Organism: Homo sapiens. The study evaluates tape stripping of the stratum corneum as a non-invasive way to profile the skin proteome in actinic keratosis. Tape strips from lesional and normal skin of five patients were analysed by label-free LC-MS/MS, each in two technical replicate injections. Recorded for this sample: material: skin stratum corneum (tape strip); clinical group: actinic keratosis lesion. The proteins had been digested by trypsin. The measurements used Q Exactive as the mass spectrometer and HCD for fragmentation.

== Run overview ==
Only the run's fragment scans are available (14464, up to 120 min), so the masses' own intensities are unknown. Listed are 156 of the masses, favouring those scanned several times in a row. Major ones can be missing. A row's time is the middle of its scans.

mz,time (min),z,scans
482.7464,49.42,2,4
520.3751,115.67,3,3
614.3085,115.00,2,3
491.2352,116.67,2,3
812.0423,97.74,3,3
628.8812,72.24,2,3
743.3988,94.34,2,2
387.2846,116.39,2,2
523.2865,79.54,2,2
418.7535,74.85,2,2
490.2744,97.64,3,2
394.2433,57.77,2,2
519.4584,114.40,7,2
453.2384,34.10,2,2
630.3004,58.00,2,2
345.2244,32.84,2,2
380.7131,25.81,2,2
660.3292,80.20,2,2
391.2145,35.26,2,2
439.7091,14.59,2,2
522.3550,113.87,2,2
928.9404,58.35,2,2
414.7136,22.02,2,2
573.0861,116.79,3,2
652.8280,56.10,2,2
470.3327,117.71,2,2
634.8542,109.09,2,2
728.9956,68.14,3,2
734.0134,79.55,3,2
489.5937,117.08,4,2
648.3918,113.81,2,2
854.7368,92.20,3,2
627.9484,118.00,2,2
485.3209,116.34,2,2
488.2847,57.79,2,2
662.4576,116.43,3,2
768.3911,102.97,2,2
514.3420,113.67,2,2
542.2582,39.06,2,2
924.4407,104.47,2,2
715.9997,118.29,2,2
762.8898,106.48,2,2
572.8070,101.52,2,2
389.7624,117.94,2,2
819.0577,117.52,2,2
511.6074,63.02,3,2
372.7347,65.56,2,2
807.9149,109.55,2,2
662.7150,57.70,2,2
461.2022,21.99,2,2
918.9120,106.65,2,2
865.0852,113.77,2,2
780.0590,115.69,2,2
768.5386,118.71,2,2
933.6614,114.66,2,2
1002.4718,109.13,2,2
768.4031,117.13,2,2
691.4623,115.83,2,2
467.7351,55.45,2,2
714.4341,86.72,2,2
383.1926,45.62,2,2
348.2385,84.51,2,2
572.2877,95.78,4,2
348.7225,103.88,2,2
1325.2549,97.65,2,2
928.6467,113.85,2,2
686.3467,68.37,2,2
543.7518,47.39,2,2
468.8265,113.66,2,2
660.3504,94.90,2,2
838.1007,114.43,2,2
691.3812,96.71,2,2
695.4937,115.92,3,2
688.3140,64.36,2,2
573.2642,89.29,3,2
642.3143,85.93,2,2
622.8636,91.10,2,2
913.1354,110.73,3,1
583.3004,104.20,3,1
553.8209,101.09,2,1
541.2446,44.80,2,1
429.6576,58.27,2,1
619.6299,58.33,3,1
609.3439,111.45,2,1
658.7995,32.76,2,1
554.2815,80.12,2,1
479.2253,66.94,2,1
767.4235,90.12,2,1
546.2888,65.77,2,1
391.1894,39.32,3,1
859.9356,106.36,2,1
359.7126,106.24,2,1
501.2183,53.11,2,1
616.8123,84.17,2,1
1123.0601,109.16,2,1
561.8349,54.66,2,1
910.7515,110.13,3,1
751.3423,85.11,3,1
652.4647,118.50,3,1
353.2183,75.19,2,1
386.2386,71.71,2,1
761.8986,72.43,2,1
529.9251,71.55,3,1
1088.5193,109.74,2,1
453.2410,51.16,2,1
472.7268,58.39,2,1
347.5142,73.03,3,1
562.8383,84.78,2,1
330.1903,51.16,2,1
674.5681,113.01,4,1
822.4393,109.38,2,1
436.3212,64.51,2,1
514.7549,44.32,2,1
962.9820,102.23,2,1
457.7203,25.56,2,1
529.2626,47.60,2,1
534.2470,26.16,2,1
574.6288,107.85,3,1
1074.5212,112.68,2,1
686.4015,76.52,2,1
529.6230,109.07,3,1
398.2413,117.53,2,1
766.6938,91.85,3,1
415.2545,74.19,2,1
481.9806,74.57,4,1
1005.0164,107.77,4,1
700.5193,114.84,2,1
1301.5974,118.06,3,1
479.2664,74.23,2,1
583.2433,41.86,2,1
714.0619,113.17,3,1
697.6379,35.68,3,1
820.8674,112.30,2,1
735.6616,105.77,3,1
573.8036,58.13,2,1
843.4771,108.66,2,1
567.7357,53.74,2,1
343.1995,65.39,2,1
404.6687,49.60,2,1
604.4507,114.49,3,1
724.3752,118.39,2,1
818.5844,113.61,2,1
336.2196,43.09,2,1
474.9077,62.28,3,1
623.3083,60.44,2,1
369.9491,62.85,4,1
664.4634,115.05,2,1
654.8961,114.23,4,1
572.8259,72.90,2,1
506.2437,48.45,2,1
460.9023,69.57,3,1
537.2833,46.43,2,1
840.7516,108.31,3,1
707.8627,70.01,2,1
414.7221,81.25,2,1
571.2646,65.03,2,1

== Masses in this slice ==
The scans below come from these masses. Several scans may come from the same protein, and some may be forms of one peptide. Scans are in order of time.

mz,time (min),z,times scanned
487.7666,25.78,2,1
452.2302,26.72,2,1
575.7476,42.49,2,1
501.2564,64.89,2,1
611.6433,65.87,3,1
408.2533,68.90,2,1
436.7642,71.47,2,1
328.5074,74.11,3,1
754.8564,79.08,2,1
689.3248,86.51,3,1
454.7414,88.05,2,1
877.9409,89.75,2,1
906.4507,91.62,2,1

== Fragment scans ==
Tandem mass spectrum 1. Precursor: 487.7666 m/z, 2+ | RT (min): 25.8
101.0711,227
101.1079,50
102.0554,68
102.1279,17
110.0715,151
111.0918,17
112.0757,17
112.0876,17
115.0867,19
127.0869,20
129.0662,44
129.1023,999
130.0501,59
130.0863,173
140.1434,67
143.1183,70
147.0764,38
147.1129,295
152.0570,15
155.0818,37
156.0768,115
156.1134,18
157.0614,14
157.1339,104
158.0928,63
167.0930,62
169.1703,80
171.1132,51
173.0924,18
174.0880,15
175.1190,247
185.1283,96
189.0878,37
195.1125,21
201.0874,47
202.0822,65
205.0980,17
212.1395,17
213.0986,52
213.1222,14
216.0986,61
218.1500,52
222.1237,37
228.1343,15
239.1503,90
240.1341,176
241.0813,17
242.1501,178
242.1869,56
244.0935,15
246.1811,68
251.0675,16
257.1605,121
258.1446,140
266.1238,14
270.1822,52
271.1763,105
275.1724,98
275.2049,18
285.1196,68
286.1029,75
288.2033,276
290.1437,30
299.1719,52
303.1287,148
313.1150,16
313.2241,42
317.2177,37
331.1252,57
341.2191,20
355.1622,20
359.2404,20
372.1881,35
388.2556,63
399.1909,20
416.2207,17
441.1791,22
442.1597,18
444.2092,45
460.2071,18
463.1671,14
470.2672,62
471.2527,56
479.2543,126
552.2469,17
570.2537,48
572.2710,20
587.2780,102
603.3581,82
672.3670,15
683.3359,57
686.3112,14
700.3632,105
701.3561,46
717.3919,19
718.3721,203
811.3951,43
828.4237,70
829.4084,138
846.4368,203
Rank 1: KQDSQLQK
Confidence: almost certain, 99%
Protein: Zinc-alpha-2-glycoprotein (AZGP1, P25311)
Labelled peaks: 147.1129 (y1), 275.1724 (y2), 388.2556 (y3), 718.3721 (y6), 846.4368 (y7), 257.1605 (b2), 372.1881 (b3), 587.2780 (b5), 700.3632 (b6), 828.4237 (b7), 129.1023 (y1-H2O), 130.0863 (y1-NH3), 258.1446 (y2-NH3), 701.3561 (y6-NH3), 829.4084 (y7-NH3), 239.1503 (b2-H2O), 240.1341 (b2-NH3), 355.1622 (b3-NH3), 570.2537 (b5-NH3), 683.3359 (b6-NH3), 811.3951 (b7-NH3), 101.1079 (a1), 672.3670 (a6), 479.2543 (prec-NH3++), 313.1150 (int QDS-H2O), 331.1252 (int QDS), 444.2092 (int DSQL), 101.0711 (Imm-Q)

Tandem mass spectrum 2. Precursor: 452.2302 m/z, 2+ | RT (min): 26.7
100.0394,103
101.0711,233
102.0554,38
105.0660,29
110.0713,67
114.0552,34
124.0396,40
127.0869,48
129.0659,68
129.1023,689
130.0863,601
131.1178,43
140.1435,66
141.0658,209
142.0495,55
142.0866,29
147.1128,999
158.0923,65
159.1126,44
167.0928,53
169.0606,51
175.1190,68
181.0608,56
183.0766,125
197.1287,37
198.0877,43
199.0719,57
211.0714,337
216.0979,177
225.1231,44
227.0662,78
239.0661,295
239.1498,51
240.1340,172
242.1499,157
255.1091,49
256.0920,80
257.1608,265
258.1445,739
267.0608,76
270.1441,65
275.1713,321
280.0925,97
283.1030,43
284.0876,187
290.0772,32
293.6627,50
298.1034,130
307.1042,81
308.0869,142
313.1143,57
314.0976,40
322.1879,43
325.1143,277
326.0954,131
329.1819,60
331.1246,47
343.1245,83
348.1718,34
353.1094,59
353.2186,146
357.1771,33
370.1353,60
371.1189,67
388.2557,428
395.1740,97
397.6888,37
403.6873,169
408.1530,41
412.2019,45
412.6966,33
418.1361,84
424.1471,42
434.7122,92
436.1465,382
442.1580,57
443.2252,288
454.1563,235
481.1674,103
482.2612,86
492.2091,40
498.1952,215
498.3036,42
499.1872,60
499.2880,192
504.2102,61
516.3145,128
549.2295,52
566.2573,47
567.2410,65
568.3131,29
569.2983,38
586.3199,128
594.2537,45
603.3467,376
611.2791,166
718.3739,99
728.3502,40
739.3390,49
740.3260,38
Relative to scan 1, the neutral mass is about 71.07 Da lighter. Shared peaks include that scan's y1, y2, y3 and y6.
Rank 1: [Carbamidomethyl]-QDSQLQK
Confidence: highly likely, 85%
Protein: Zinc-alpha-2-glycoprotein (AZGP1, P25311)
Labelled peaks: 147.1128 (y1), 275.1713 (y2), 388.2557 (y3), 516.3145 (y4), 603.3467 (y5), 718.3739 (y6), 129.1023 (y1-H2O), 130.0863 (y1-NH3), 257.1608 (y2-H2O), 258.1445 (y2-NH3), 498.3036 (y4-H2O), 499.2880 (y4-NH3), 586.3199 (y5-NH3), 293.6627 (y5-NH3++), 283.1030 (b2-H2O), 284.0876 (b2-NH3), 370.1353 (b3-H2O), 371.1189 (b3-NH3), 498.1952 (b4-H2O), 611.2791 (b5-H2O), 739.3390 (b6-H2O), 740.3260 (b6-NH3), 158.0923 (a1), 443.2252 (prec-H2O++), 198.0877 (int SQ-H2O), 216.0979 (int SQ), 242.1499 (int QL), 313.1143 (int DSQ-H2O), 329.1819 (int SQL), 331.1246 (int DSQ), 101.0711 (Imm-Q)

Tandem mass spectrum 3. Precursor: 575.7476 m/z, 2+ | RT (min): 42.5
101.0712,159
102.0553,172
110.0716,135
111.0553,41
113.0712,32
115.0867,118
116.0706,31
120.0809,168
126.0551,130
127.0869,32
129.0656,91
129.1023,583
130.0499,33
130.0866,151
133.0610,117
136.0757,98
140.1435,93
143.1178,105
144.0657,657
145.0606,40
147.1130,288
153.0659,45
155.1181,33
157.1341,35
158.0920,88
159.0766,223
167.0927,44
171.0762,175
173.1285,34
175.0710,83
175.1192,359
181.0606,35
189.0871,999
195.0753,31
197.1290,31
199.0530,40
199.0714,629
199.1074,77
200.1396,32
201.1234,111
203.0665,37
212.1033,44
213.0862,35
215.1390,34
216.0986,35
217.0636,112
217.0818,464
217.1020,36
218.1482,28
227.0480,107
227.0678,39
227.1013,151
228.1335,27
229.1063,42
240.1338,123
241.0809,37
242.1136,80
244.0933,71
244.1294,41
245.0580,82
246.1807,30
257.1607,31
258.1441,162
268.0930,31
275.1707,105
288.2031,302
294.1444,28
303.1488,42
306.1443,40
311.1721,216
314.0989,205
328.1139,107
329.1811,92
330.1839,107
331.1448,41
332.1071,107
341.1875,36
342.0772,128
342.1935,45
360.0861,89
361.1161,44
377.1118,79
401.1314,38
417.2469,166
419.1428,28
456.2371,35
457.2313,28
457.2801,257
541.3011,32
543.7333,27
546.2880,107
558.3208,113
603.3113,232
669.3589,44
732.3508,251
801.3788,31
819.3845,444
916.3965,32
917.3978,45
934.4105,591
Rank 1: DTDSEE[Carbamidomethyl]EIR
Confidence: about even, 50%
Also possible: DTDSE[Carbamidomethyl]EEIR (less likely, 20%)
The fragments leave the site open.
Protein: Calmodulin-1 (CALM1, P0DP23), if the peptide is right
Labelled peaks, assuming the first: 175.1192 (y1), 288.2031 (y2), 417.2469 (y3), 603.3113 (y4), 732.3508 (y5), 819.3845 (y6), 934.4105 (y7), 217.0818 (b2), 332.1071 (b3), 419.1428 (b4), 158.0920 (y1-NH3), 801.3788 (y6-H2O), 916.3965 (y7-H2O), 199.0714 (b2-H2O), 314.0989 (b3-H2O), 401.1314 (b4-H2O), 189.0871 (a2), 102.0553 (Imm-E)

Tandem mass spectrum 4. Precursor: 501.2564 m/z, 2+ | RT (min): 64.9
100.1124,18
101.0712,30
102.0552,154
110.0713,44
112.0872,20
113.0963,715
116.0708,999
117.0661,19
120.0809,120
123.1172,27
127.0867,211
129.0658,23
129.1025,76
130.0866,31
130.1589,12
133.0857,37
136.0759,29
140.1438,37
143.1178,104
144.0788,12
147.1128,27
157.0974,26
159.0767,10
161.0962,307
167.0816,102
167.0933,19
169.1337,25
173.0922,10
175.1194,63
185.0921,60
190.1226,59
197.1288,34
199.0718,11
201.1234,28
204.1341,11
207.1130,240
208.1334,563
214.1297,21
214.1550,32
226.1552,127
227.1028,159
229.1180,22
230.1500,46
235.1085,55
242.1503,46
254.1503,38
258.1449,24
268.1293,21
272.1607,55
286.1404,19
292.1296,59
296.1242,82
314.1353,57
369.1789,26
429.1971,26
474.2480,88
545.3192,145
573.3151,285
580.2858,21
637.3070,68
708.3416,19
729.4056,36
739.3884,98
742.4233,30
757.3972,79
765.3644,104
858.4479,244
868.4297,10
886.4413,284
Rank 1: [Carbamidomethyl]-RPYVPSEP
Confidence: highly likely, 85%
Protein: C-type lectin domain family 4 member K (CD207, Q9UJ71)
Labelled peaks: 116.0708 (y1), 429.1971 (y4), 214.1297 (b1), 474.2480 (b3), 573.3151 (b4), 757.3972 (b6), 886.4413 (b7), 227.1028 (y2-H2O), 314.1353 (y3-H2O), 739.3884 (b6-H2O), 868.4297 (b7-H2O), 545.3192 (a4), 729.4056 (a6), 858.4479 (a7), 102.0552 (Imm-E), 112.0872 (Imm-R-NH3), 136.0759 (Imm-Y)

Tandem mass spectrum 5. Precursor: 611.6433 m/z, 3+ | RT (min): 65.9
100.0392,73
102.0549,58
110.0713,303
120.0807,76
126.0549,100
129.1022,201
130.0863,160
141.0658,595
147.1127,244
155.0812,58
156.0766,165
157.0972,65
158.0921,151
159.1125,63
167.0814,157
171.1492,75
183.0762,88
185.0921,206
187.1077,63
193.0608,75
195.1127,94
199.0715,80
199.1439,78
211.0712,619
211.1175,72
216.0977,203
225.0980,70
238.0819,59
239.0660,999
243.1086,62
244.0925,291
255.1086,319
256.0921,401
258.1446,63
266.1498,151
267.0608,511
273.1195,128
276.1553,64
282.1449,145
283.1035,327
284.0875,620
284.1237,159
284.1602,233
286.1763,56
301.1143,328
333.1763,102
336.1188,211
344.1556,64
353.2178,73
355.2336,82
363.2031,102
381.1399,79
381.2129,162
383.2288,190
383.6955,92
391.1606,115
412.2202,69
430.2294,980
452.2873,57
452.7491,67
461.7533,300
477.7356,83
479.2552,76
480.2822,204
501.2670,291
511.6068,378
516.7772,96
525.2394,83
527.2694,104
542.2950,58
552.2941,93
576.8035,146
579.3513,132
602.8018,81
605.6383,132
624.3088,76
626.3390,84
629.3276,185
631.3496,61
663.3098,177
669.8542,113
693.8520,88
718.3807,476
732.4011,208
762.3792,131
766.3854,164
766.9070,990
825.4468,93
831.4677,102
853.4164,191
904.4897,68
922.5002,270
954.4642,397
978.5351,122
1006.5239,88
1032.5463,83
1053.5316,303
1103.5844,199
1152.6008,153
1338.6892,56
Rank 1: QD[Carbamidomethyl]PPSVVVTSHQAPGEK
Confidence: less likely, 35%
Also possible: [Carbamidomethyl]-QDPPSVVVTSHQAPGEK (less likely, 30%)
The fragments leave the site open.
Protein: Zinc-alpha-2-glycoprotein (AZGP1, P25311), if the peptide is right
Labelled peaks, assuming the first: 147.1127 (y1), 276.1553 (y2), 333.1763 (y3), 430.2294 (y4), 501.2670 (y5), 629.3276 (y6), 766.3854 (y7), 383.6955 (y7++), 853.4164 (y8), 954.4642 (y9), 477.7356 (y9++), 1053.5316 (y10), 527.2694 (y10++), 1152.6008 (y11), 576.8035 (y11++), 626.3390 (y12++), 1338.6892 (y13), 669.8542 (y13++), 718.3807 (y14++), 479.2552 (y14+++), 766.9070 (y15++), 511.6068 (y15+++), 301.1143 (b2), 602.8018 (b11++), 129.1022 (y1-H2O), 130.0863 (y1-NH3), 258.1446 (y2-H2O), 412.2202 (y4-H2O), 283.1035 (b2-H2O), 284.0875 (b2-NH3), 381.1399 (b3-NH3), 663.3098 (b6-H2O), 762.3792 (b7-H2O), 273.1195 (a2), 605.6383 (prec-H2O+++), 155.0812 (int PG), 157.0972 (int PS-CO), 159.1125 (int SV-CO), 167.0814 (int PS-H2O), 171.1492 (int VV-CO), 185.0921 (int PS), 187.1077 (int SV), 195.1127 (int PP), 199.1439 (int VV), 225.0980 (int SH), 266.1498 (int PSV-H2O), 282.1449 (int PPS), 284.1237 (int PGE), 284.1602 (int PSV), 286.1763 (int SVV), 381.2129 (int PPSV), 383.2288 (int PSVV), 480.2822 (int PPSVV), 579.3513 (int PPSVVV), 102.0549 (Imm-E), 110.0713 (Imm-H)

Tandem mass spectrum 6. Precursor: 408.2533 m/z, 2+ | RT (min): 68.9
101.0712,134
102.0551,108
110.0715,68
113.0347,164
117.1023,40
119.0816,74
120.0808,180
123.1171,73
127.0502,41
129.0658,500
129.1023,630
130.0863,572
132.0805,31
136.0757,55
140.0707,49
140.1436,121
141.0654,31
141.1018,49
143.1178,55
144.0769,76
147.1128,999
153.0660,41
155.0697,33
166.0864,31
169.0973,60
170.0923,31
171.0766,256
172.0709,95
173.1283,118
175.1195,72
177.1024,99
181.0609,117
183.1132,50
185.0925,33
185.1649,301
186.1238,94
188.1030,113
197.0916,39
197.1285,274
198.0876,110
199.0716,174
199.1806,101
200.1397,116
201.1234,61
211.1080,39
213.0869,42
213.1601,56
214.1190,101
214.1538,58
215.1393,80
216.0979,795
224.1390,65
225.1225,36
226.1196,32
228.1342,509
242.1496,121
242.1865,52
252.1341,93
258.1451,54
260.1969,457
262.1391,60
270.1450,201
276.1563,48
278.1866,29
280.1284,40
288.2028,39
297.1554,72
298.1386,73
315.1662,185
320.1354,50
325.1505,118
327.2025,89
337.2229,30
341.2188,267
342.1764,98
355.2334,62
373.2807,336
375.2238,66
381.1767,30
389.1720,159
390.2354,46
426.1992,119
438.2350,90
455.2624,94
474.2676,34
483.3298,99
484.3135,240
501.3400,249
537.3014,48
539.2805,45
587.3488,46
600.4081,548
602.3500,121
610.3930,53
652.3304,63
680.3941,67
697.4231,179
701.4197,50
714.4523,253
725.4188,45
Rank 1: TNVQLLK
Confidence: almost certain, 99%
Protein: C-type lectin domain family 4 member K (CD207, Q9UJ71)
Labelled peaks: 147.1128 (y1), 260.1969 (y2), 373.2807 (y3), 501.3400 (y4), 600.4081 (y5), 714.4523 (y6), 216.0979 (b2), 315.1662 (b3), 129.1023 (y1-H2O), 130.0863 (y1-NH3), 242.1865 (y2-H2O), 483.3298 (y4-H2O), 484.3135 (y4-NH3), 697.4231 (y6-NH3), 198.0876 (b2-H2O), 199.0716 (b2-NH3), 297.1554 (b3-H2O), 298.1386 (b3-NH3), 426.1992 (b4-NH3), 539.2805 (b5-NH3), 188.1030 (a2), 186.1238 (int NV-CO), 200.1397 (int VQ-CO), 214.1190 (int NV), 214.1538 (int QL-CO), 228.1342 (int VQ), 242.1496 (int QL), 341.2188 (int VQL), 342.1764 (int NVQ), 355.2334 (int QLL), 455.2624 (int NVQL), 101.0712 (Imm-Q)

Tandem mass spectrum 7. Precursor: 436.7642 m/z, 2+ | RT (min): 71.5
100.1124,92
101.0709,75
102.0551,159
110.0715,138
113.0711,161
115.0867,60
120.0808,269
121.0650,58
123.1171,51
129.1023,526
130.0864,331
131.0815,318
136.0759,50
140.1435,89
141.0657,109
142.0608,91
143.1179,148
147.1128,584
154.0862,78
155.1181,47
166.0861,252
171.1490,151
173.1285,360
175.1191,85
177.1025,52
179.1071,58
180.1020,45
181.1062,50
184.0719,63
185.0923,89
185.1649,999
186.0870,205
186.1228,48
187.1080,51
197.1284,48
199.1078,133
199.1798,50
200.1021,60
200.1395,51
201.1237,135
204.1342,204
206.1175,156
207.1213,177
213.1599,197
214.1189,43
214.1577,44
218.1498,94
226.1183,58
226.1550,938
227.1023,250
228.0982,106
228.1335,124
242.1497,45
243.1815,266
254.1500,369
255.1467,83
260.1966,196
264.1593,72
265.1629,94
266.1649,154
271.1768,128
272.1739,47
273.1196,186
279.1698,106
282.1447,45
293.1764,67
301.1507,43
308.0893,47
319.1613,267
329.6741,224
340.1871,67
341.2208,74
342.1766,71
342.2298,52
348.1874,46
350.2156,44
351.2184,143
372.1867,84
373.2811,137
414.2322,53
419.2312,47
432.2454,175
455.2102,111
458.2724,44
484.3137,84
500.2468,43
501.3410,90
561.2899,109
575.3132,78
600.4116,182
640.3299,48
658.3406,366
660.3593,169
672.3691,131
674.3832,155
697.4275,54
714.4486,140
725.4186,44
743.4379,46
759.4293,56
Compared with scan 6, the neutral mass is about 57.02 Da heavier. Shared peaks include that scan's y1, y2, y3, y4, y5 and y6. Shifted by that mass: scan 6's b2 to 273.1196, b3 to 372.1867.
Rank 1: [Carbamidomethyl]-TNVQLLK
Confidence: highly likely, 90%
Protein: C-type lectin domain family 4 member K (CD207, Q9UJ71)
Labelled peaks: 147.1128 (y1), 260.1966 (y2), 373.2811 (y3), 501.3410 (y4), 600.4116 (y5), 714.4486 (y6), 273.1196 (b2), 372.1867 (b3), 500.2468 (b4), 129.1023 (y1-H2O), 130.0864 (y1-NH3), 484.3137 (y4-NH3), 697.4275 (y6-NH3), 131.0815 (a1), 101.0709 (Imm-Q)

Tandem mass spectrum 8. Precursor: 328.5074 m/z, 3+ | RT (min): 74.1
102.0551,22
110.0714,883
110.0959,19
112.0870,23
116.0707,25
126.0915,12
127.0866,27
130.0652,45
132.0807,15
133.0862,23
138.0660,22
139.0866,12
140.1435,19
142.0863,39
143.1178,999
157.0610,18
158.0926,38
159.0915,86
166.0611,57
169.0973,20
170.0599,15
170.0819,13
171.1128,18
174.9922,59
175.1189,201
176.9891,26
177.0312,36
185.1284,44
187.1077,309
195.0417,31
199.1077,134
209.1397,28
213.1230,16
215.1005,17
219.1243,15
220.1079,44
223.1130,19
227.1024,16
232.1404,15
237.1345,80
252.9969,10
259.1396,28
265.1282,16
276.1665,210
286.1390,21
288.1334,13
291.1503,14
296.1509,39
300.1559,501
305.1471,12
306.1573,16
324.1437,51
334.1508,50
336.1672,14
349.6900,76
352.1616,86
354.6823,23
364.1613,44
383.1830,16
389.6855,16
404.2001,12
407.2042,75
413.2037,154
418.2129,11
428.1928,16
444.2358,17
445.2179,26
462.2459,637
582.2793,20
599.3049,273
Rank 1: [Carbamidomethyl]-IDVHWTR
Confidence: highly likely, 85%
Protein: Zinc-alpha-2-glycoprotein (AZGP1, P25311)
Labelled peaks: 175.1189 (y1), 276.1665 (y2), 462.2459 (y3), 599.3049 (y4), 300.1559 (y4++), 349.6900 (y5++), 407.2042 (y6++), 171.1128 (b1), 286.1390 (b2), 158.0926 (y1-NH3), 259.1396 (y2-NH3), 444.2358 (y3-H2O), 445.2179 (y3-NH3), 223.1130 (y3-NH3++), 582.2793 (y4-NH3), 291.1503 (y4-H2O++), 143.1178 (a1), 187.1077 (int DV-CO), 209.1397 (int VH-CO), 215.1005 (int DV), 237.1345 (int VH), 288.1334 (int WT), 296.1509 (int HW-CO), 324.1437 (int HW), 352.1616 (int DVH), 110.0714 (Imm-H), 112.0870 (Imm-R-NH3), 159.0915 (Imm-W)

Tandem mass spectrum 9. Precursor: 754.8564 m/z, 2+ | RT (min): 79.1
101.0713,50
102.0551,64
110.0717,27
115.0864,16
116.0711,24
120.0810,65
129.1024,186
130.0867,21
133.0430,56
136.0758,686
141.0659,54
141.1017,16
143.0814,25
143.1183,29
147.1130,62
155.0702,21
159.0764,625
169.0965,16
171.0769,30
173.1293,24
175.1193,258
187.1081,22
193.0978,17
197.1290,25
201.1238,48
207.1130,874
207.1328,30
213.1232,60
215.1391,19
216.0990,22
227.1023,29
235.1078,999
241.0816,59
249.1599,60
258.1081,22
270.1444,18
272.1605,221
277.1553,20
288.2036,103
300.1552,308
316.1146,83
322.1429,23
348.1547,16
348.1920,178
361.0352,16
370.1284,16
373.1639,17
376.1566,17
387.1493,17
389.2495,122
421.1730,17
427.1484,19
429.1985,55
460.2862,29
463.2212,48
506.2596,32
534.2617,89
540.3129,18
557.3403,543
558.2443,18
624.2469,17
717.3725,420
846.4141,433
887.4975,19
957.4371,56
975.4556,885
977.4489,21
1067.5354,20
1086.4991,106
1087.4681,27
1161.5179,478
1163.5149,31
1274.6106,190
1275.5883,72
Rank 1: AYLE[Carbamidomethyl]EEC[Carbamidomethyl]PATLR
Confidence: highly likely, 90%
Protein: Zinc-alpha-2-glycoprotein (AZGP1, P25311)
Labelled peaks: 175.1193 (y1), 288.2036 (y2), 389.2495 (y3), 460.2862 (y4), 557.3403 (y5), 717.3725 (y6), 846.4141 (y7), 975.4556 (y8), 1161.5179 (y9), 1274.6106 (y10), 235.1078 (b2), 348.1920 (b3), 534.2617 (b4), 540.3129 (y5-NH3), 957.4371 (y8-H2O), 207.1130 (a2), 506.2596 (a4), 141.1017 (int PA-CO), 169.0965 (int PA), 197.1290 (int TL-H2O), 215.1391 (int TL), 249.1599 (int YL-CO), 270.1444 (int PAT), 272.1605 (int LE[Carbamidomethyl]-CO), 277.1553 (int YL), 300.1552 (int LE[Carbamidomethyl]), 316.1146 (int E[Carbamidomethyl]E), 429.1985 (int LE[Carbamidomethyl]E), 463.2212 (int YLE[Carbamidomethyl]), 558.2443 (int LE[Carbamidomethyl]EE), 102.0551 (Imm-E), 133.0430 (Imm-C(cam)), 136.0758 (Imm-Y)

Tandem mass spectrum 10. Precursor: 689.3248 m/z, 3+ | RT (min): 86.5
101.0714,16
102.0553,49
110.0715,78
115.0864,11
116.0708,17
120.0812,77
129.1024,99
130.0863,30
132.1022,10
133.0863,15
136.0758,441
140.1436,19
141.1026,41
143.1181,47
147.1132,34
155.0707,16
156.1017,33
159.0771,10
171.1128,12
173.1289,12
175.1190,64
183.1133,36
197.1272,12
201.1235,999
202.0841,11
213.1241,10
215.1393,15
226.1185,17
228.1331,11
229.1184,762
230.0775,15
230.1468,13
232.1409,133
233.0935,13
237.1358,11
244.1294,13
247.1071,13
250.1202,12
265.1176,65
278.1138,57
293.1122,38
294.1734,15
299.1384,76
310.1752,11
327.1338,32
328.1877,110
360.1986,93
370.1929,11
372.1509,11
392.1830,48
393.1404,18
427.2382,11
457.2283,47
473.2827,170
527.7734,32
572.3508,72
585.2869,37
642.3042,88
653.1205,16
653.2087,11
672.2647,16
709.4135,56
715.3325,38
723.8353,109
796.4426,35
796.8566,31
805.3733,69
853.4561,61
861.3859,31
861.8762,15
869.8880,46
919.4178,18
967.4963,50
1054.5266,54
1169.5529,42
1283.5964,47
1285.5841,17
Rank 1: DIVEYYNDSNGSHVLQGR
Confidence: almost certain, 99%
Protein: Zinc-alpha-2-glycoprotein (AZGP1, P25311)
Labelled peaks: 175.1190 (y1), 232.1409 (y2), 360.1986 (y3), 473.2827 (y4), 572.3508 (y5), 709.4135 (y6), 796.4426 (y7), 853.4561 (y8), 427.2382 (y8++), 967.4963 (y9), 1054.5266 (y10), 527.7734 (y10++), 1169.5529 (y11), 585.2869 (y11++), 1283.5964 (y12), 642.3042 (y12++), 723.8353 (y13++), 805.3733 (y14++), 869.8880 (y15++), 919.4178 (y16++), 229.1184 (b2), 328.1877 (b3), 457.2283 (b4), 715.3325 (y13-NH3++), 796.8566 (y14-NH3++), 861.3859 (y15-NH3++), 310.1752 (b3-H2O), 201.1235 (a2), 202.0841 (int SN), 230.0775 (int ND), 237.1358 (int HV), 250.1202 (int YN-CO), 265.1176 (int EY-CO), 278.1138 (int YN), 293.1122 (int EY), 299.1384 (int YY-CO), 327.1338 (int YY), 392.1830 (int VEY), 393.1404 (int YND), 101.0714 (Imm-Q), 102.0553 (Imm-E), 110.0715 (Imm-H), 136.0758 (Imm-Y)

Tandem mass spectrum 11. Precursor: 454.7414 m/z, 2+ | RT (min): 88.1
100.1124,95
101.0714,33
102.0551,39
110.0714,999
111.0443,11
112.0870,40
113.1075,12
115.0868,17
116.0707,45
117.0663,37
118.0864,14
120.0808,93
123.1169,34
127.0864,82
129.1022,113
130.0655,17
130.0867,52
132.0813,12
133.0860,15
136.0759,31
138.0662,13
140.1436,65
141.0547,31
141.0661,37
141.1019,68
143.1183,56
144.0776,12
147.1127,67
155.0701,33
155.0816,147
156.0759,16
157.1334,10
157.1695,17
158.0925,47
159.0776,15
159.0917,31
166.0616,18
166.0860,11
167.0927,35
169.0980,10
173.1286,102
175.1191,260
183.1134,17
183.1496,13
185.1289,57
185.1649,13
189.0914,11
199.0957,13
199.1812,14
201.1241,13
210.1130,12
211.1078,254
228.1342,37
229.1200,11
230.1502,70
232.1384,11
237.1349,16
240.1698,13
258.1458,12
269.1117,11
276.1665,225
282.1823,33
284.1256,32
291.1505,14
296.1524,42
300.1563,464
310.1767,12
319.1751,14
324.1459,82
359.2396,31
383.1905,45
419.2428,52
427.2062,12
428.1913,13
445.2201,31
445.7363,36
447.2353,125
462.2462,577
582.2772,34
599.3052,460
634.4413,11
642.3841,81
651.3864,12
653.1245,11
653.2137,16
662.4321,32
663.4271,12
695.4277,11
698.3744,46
Relative to scan 8, this peptide measures about 75.03 Da lighter. The peaks in common include that scan's y1, y2, y3, y4 and y4++. Moved by the same mass: that scan's b2 to 211.1078.
Rank 1: ID[Dehydrated]VHWTR
Confidence: highly likely, 90%
Protein: Zinc-alpha-2-glycoprotein (AZGP1, P25311)
Labelled peaks: 175.1191 (y1), 276.1665 (y2), 462.2462 (y3), 599.3052 (y4), 300.1563 (y4++), 698.3744 (y5), 211.1078 (b2), 310.1767 (b3), 447.2353 (b4), 158.0925 (y1-NH3), 445.2201 (y3-NH3), 582.2772 (y4-NH3), 291.1505 (y4-H2O++), 183.1134 (a2), 282.1823 (a3), 419.2428 (a4), 445.7363 (prec-H2O++), 237.1349 (int VH), 296.1524 (int HW-CO), 324.1459 (int HW), 110.0714 (Imm-H), 112.0870 (Imm-R-NH3), 159.0917 (Imm-W)

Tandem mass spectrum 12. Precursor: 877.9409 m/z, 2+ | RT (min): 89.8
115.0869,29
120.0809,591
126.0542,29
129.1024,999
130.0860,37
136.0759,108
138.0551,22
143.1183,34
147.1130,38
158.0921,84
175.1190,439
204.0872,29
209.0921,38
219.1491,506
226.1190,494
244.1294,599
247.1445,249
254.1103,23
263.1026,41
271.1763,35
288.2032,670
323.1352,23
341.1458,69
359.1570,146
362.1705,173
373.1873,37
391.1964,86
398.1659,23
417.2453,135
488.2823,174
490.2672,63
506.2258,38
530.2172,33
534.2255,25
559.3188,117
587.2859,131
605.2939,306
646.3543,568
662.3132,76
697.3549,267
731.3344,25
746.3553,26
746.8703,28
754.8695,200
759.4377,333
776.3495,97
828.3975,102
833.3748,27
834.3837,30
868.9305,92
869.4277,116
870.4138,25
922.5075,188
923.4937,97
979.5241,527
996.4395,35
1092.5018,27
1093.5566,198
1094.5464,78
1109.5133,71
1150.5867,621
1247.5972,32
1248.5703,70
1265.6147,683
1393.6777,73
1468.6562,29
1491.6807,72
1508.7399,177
Rank 1: VFDKDGNGYISAAELR
Confidence: almost certain, 99%
Protein: Calmodulin-1 (CALM1, P0DP23)
Labelled peaks: 175.1190 (y1), 288.2032 (y2), 417.2453 (y3), 488.2823 (y4), 559.3188 (y5), 646.3543 (y6), 759.4377 (y7), 922.5075 (y8), 979.5241 (y9), 1093.5566 (y10), 1150.5867 (y11), 1265.6147 (y12), 697.3549 (y13++), 1508.7399 (y14), 754.8695 (y14++), 828.3975 (y15++), 247.1445 (b2), 362.1705 (b3), 490.2672 (b4), 605.2939 (b5), 662.3132 (b6), 776.3495 (b7), 833.3748 (b8), 996.4395 (b9), 1109.5133 (b10), 158.0921 (y1-NH3), 271.1763 (y2-NH3), 1247.5972 (y12-H2O), 1248.5703 (y12-NH3), 746.3553 (y14-NH3++), 587.2859 (b5-H2O), 1092.5018 (b10-NH3), 219.1491 (a2), 868.9305 (prec-H2O++), 869.4277 (prec-NH3++), 244.1294 (int DK), 263.1026 (int FD), 359.1570 (int DKD), 391.1964 (int FDK), 506.2258 (int FDKD), 120.0809 (Imm-F), 136.0759 (Imm-Y)

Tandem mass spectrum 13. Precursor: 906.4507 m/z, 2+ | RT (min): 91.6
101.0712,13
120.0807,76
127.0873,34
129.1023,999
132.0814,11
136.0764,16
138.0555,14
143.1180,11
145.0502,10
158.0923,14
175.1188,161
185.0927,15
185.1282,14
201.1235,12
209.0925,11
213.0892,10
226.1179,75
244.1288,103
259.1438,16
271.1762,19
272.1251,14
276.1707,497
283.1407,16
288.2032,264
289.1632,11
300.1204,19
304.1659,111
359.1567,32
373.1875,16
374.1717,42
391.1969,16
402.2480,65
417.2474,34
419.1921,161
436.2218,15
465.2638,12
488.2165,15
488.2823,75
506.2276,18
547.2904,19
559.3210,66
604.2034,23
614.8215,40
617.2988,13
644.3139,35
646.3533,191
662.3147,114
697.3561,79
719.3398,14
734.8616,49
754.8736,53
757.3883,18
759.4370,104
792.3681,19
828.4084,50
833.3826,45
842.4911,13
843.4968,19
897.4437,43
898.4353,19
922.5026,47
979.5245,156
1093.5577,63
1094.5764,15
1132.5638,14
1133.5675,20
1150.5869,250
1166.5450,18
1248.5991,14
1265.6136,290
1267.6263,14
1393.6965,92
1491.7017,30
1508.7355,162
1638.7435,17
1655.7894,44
Relative to scan 12, this peptide measures about 57.02 Da heavier. The peaks in common include that scan's y9, y10, y11, y12, y13++, y14, y14++ and y15++. Moved by the same mass: scan 12's b2 to 304.1659, b3 to 419.1921, b4 to 547.2904, b5 to 662.3147, b6 to 719.3398.
Rank 1: [Carbamidomethyl]-VFDKDGNGYISAAELR
Confidence: highly likely, 85%
Protein: Calmodulin-1 (CALM1, P0DP23)
Labelled peaks: 175.1188 (y1), 288.2032 (y2), 417.2474 (y3), 488.2823 (y4), 559.3210 (y5), 646.3533 (y6), 759.4370 (y7), 922.5026 (y8), 979.5245 (y9), 1093.5577 (y10), 1150.5869 (y11), 1265.6136 (y12), 1393.6965 (y13), 697.3561 (y13++), 1508.7355 (y14), 754.8736 (y14++), 1655.7894 (y15), 828.4084 (y15++), 304.1659 (b2), 419.1921 (b3), 547.2904 (b4), 662.3147 (b5), 719.3398 (b6), 833.3826 (b7), 1166.5450 (b10), 158.0923 (y1-NH3), 271.1762 (y2-NH3), 1132.5638 (y11-H2O), 1133.5675 (y11-NH3), 1248.5991 (y12-NH3), 1491.7017 (y14-NH3), 644.3139 (b5-H2O), 129.1023 (a1), 276.1707 (a2), 391.1969 (a3), 897.4437 (prec-H2O++), 201.1235 (int IS), 244.1288 (int DK), 272.1251 (int AAE), 359.1567 (int DKD), 506.2276 (int FDKD), 120.0807 (Imm-F), 136.0764 (Imm-Y)

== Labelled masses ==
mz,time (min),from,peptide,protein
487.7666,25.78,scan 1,KQDSQLQK,AZGP1
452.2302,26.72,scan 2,[Carbamidomethyl]-QDSQLQK,AZGP1
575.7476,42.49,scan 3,DTDSEE[Carbamidomethyl]EIR (uncertain),"CALM1, if the peptide is right"
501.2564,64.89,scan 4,[Carbamidomethyl]-RPYVPSEP,CD207
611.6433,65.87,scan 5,QD[Carbamidomethyl]PPSVVVTSHQAPGEK (only a guess),"AZGP1, if the peptide is right"
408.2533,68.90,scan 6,TNVQLLK,CD207
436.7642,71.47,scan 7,[Carbamidomethyl]-TNVQLLK,CD207
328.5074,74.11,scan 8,[Carbamidomethyl]-IDVHWTR,AZGP1
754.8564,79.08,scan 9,AYLE[Carbamidomethyl]EEC[Carbamidomethyl]PATLR,AZGP1
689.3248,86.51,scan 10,DIVEYYNDSNGSHVLQGR,AZGP1
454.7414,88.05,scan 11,ID[Dehydrated]VHWTR,AZGP1
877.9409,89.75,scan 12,VFDKDGNGYISAAELR,CALM1
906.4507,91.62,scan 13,[Carbamidomethyl]-VFDKDGNGYISAAELR,CALM1

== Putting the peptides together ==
- Scans 1, 2, 8, 9, 10 and 11: 5 peptides of Zinc-alpha-2-glycoprotein (AZGP1, P25311). These scans cover residues 84-91, 103-120, 180-191 and 235-241 of its 298 residues. Scan 5 may belong here too.
- Scans 4, 6 and 7: 2 peptides of C-type lectin domain family 4 member K (CD207, Q9UJ71). These scans cover residues 76-82 and 321-328 of its 328 residues.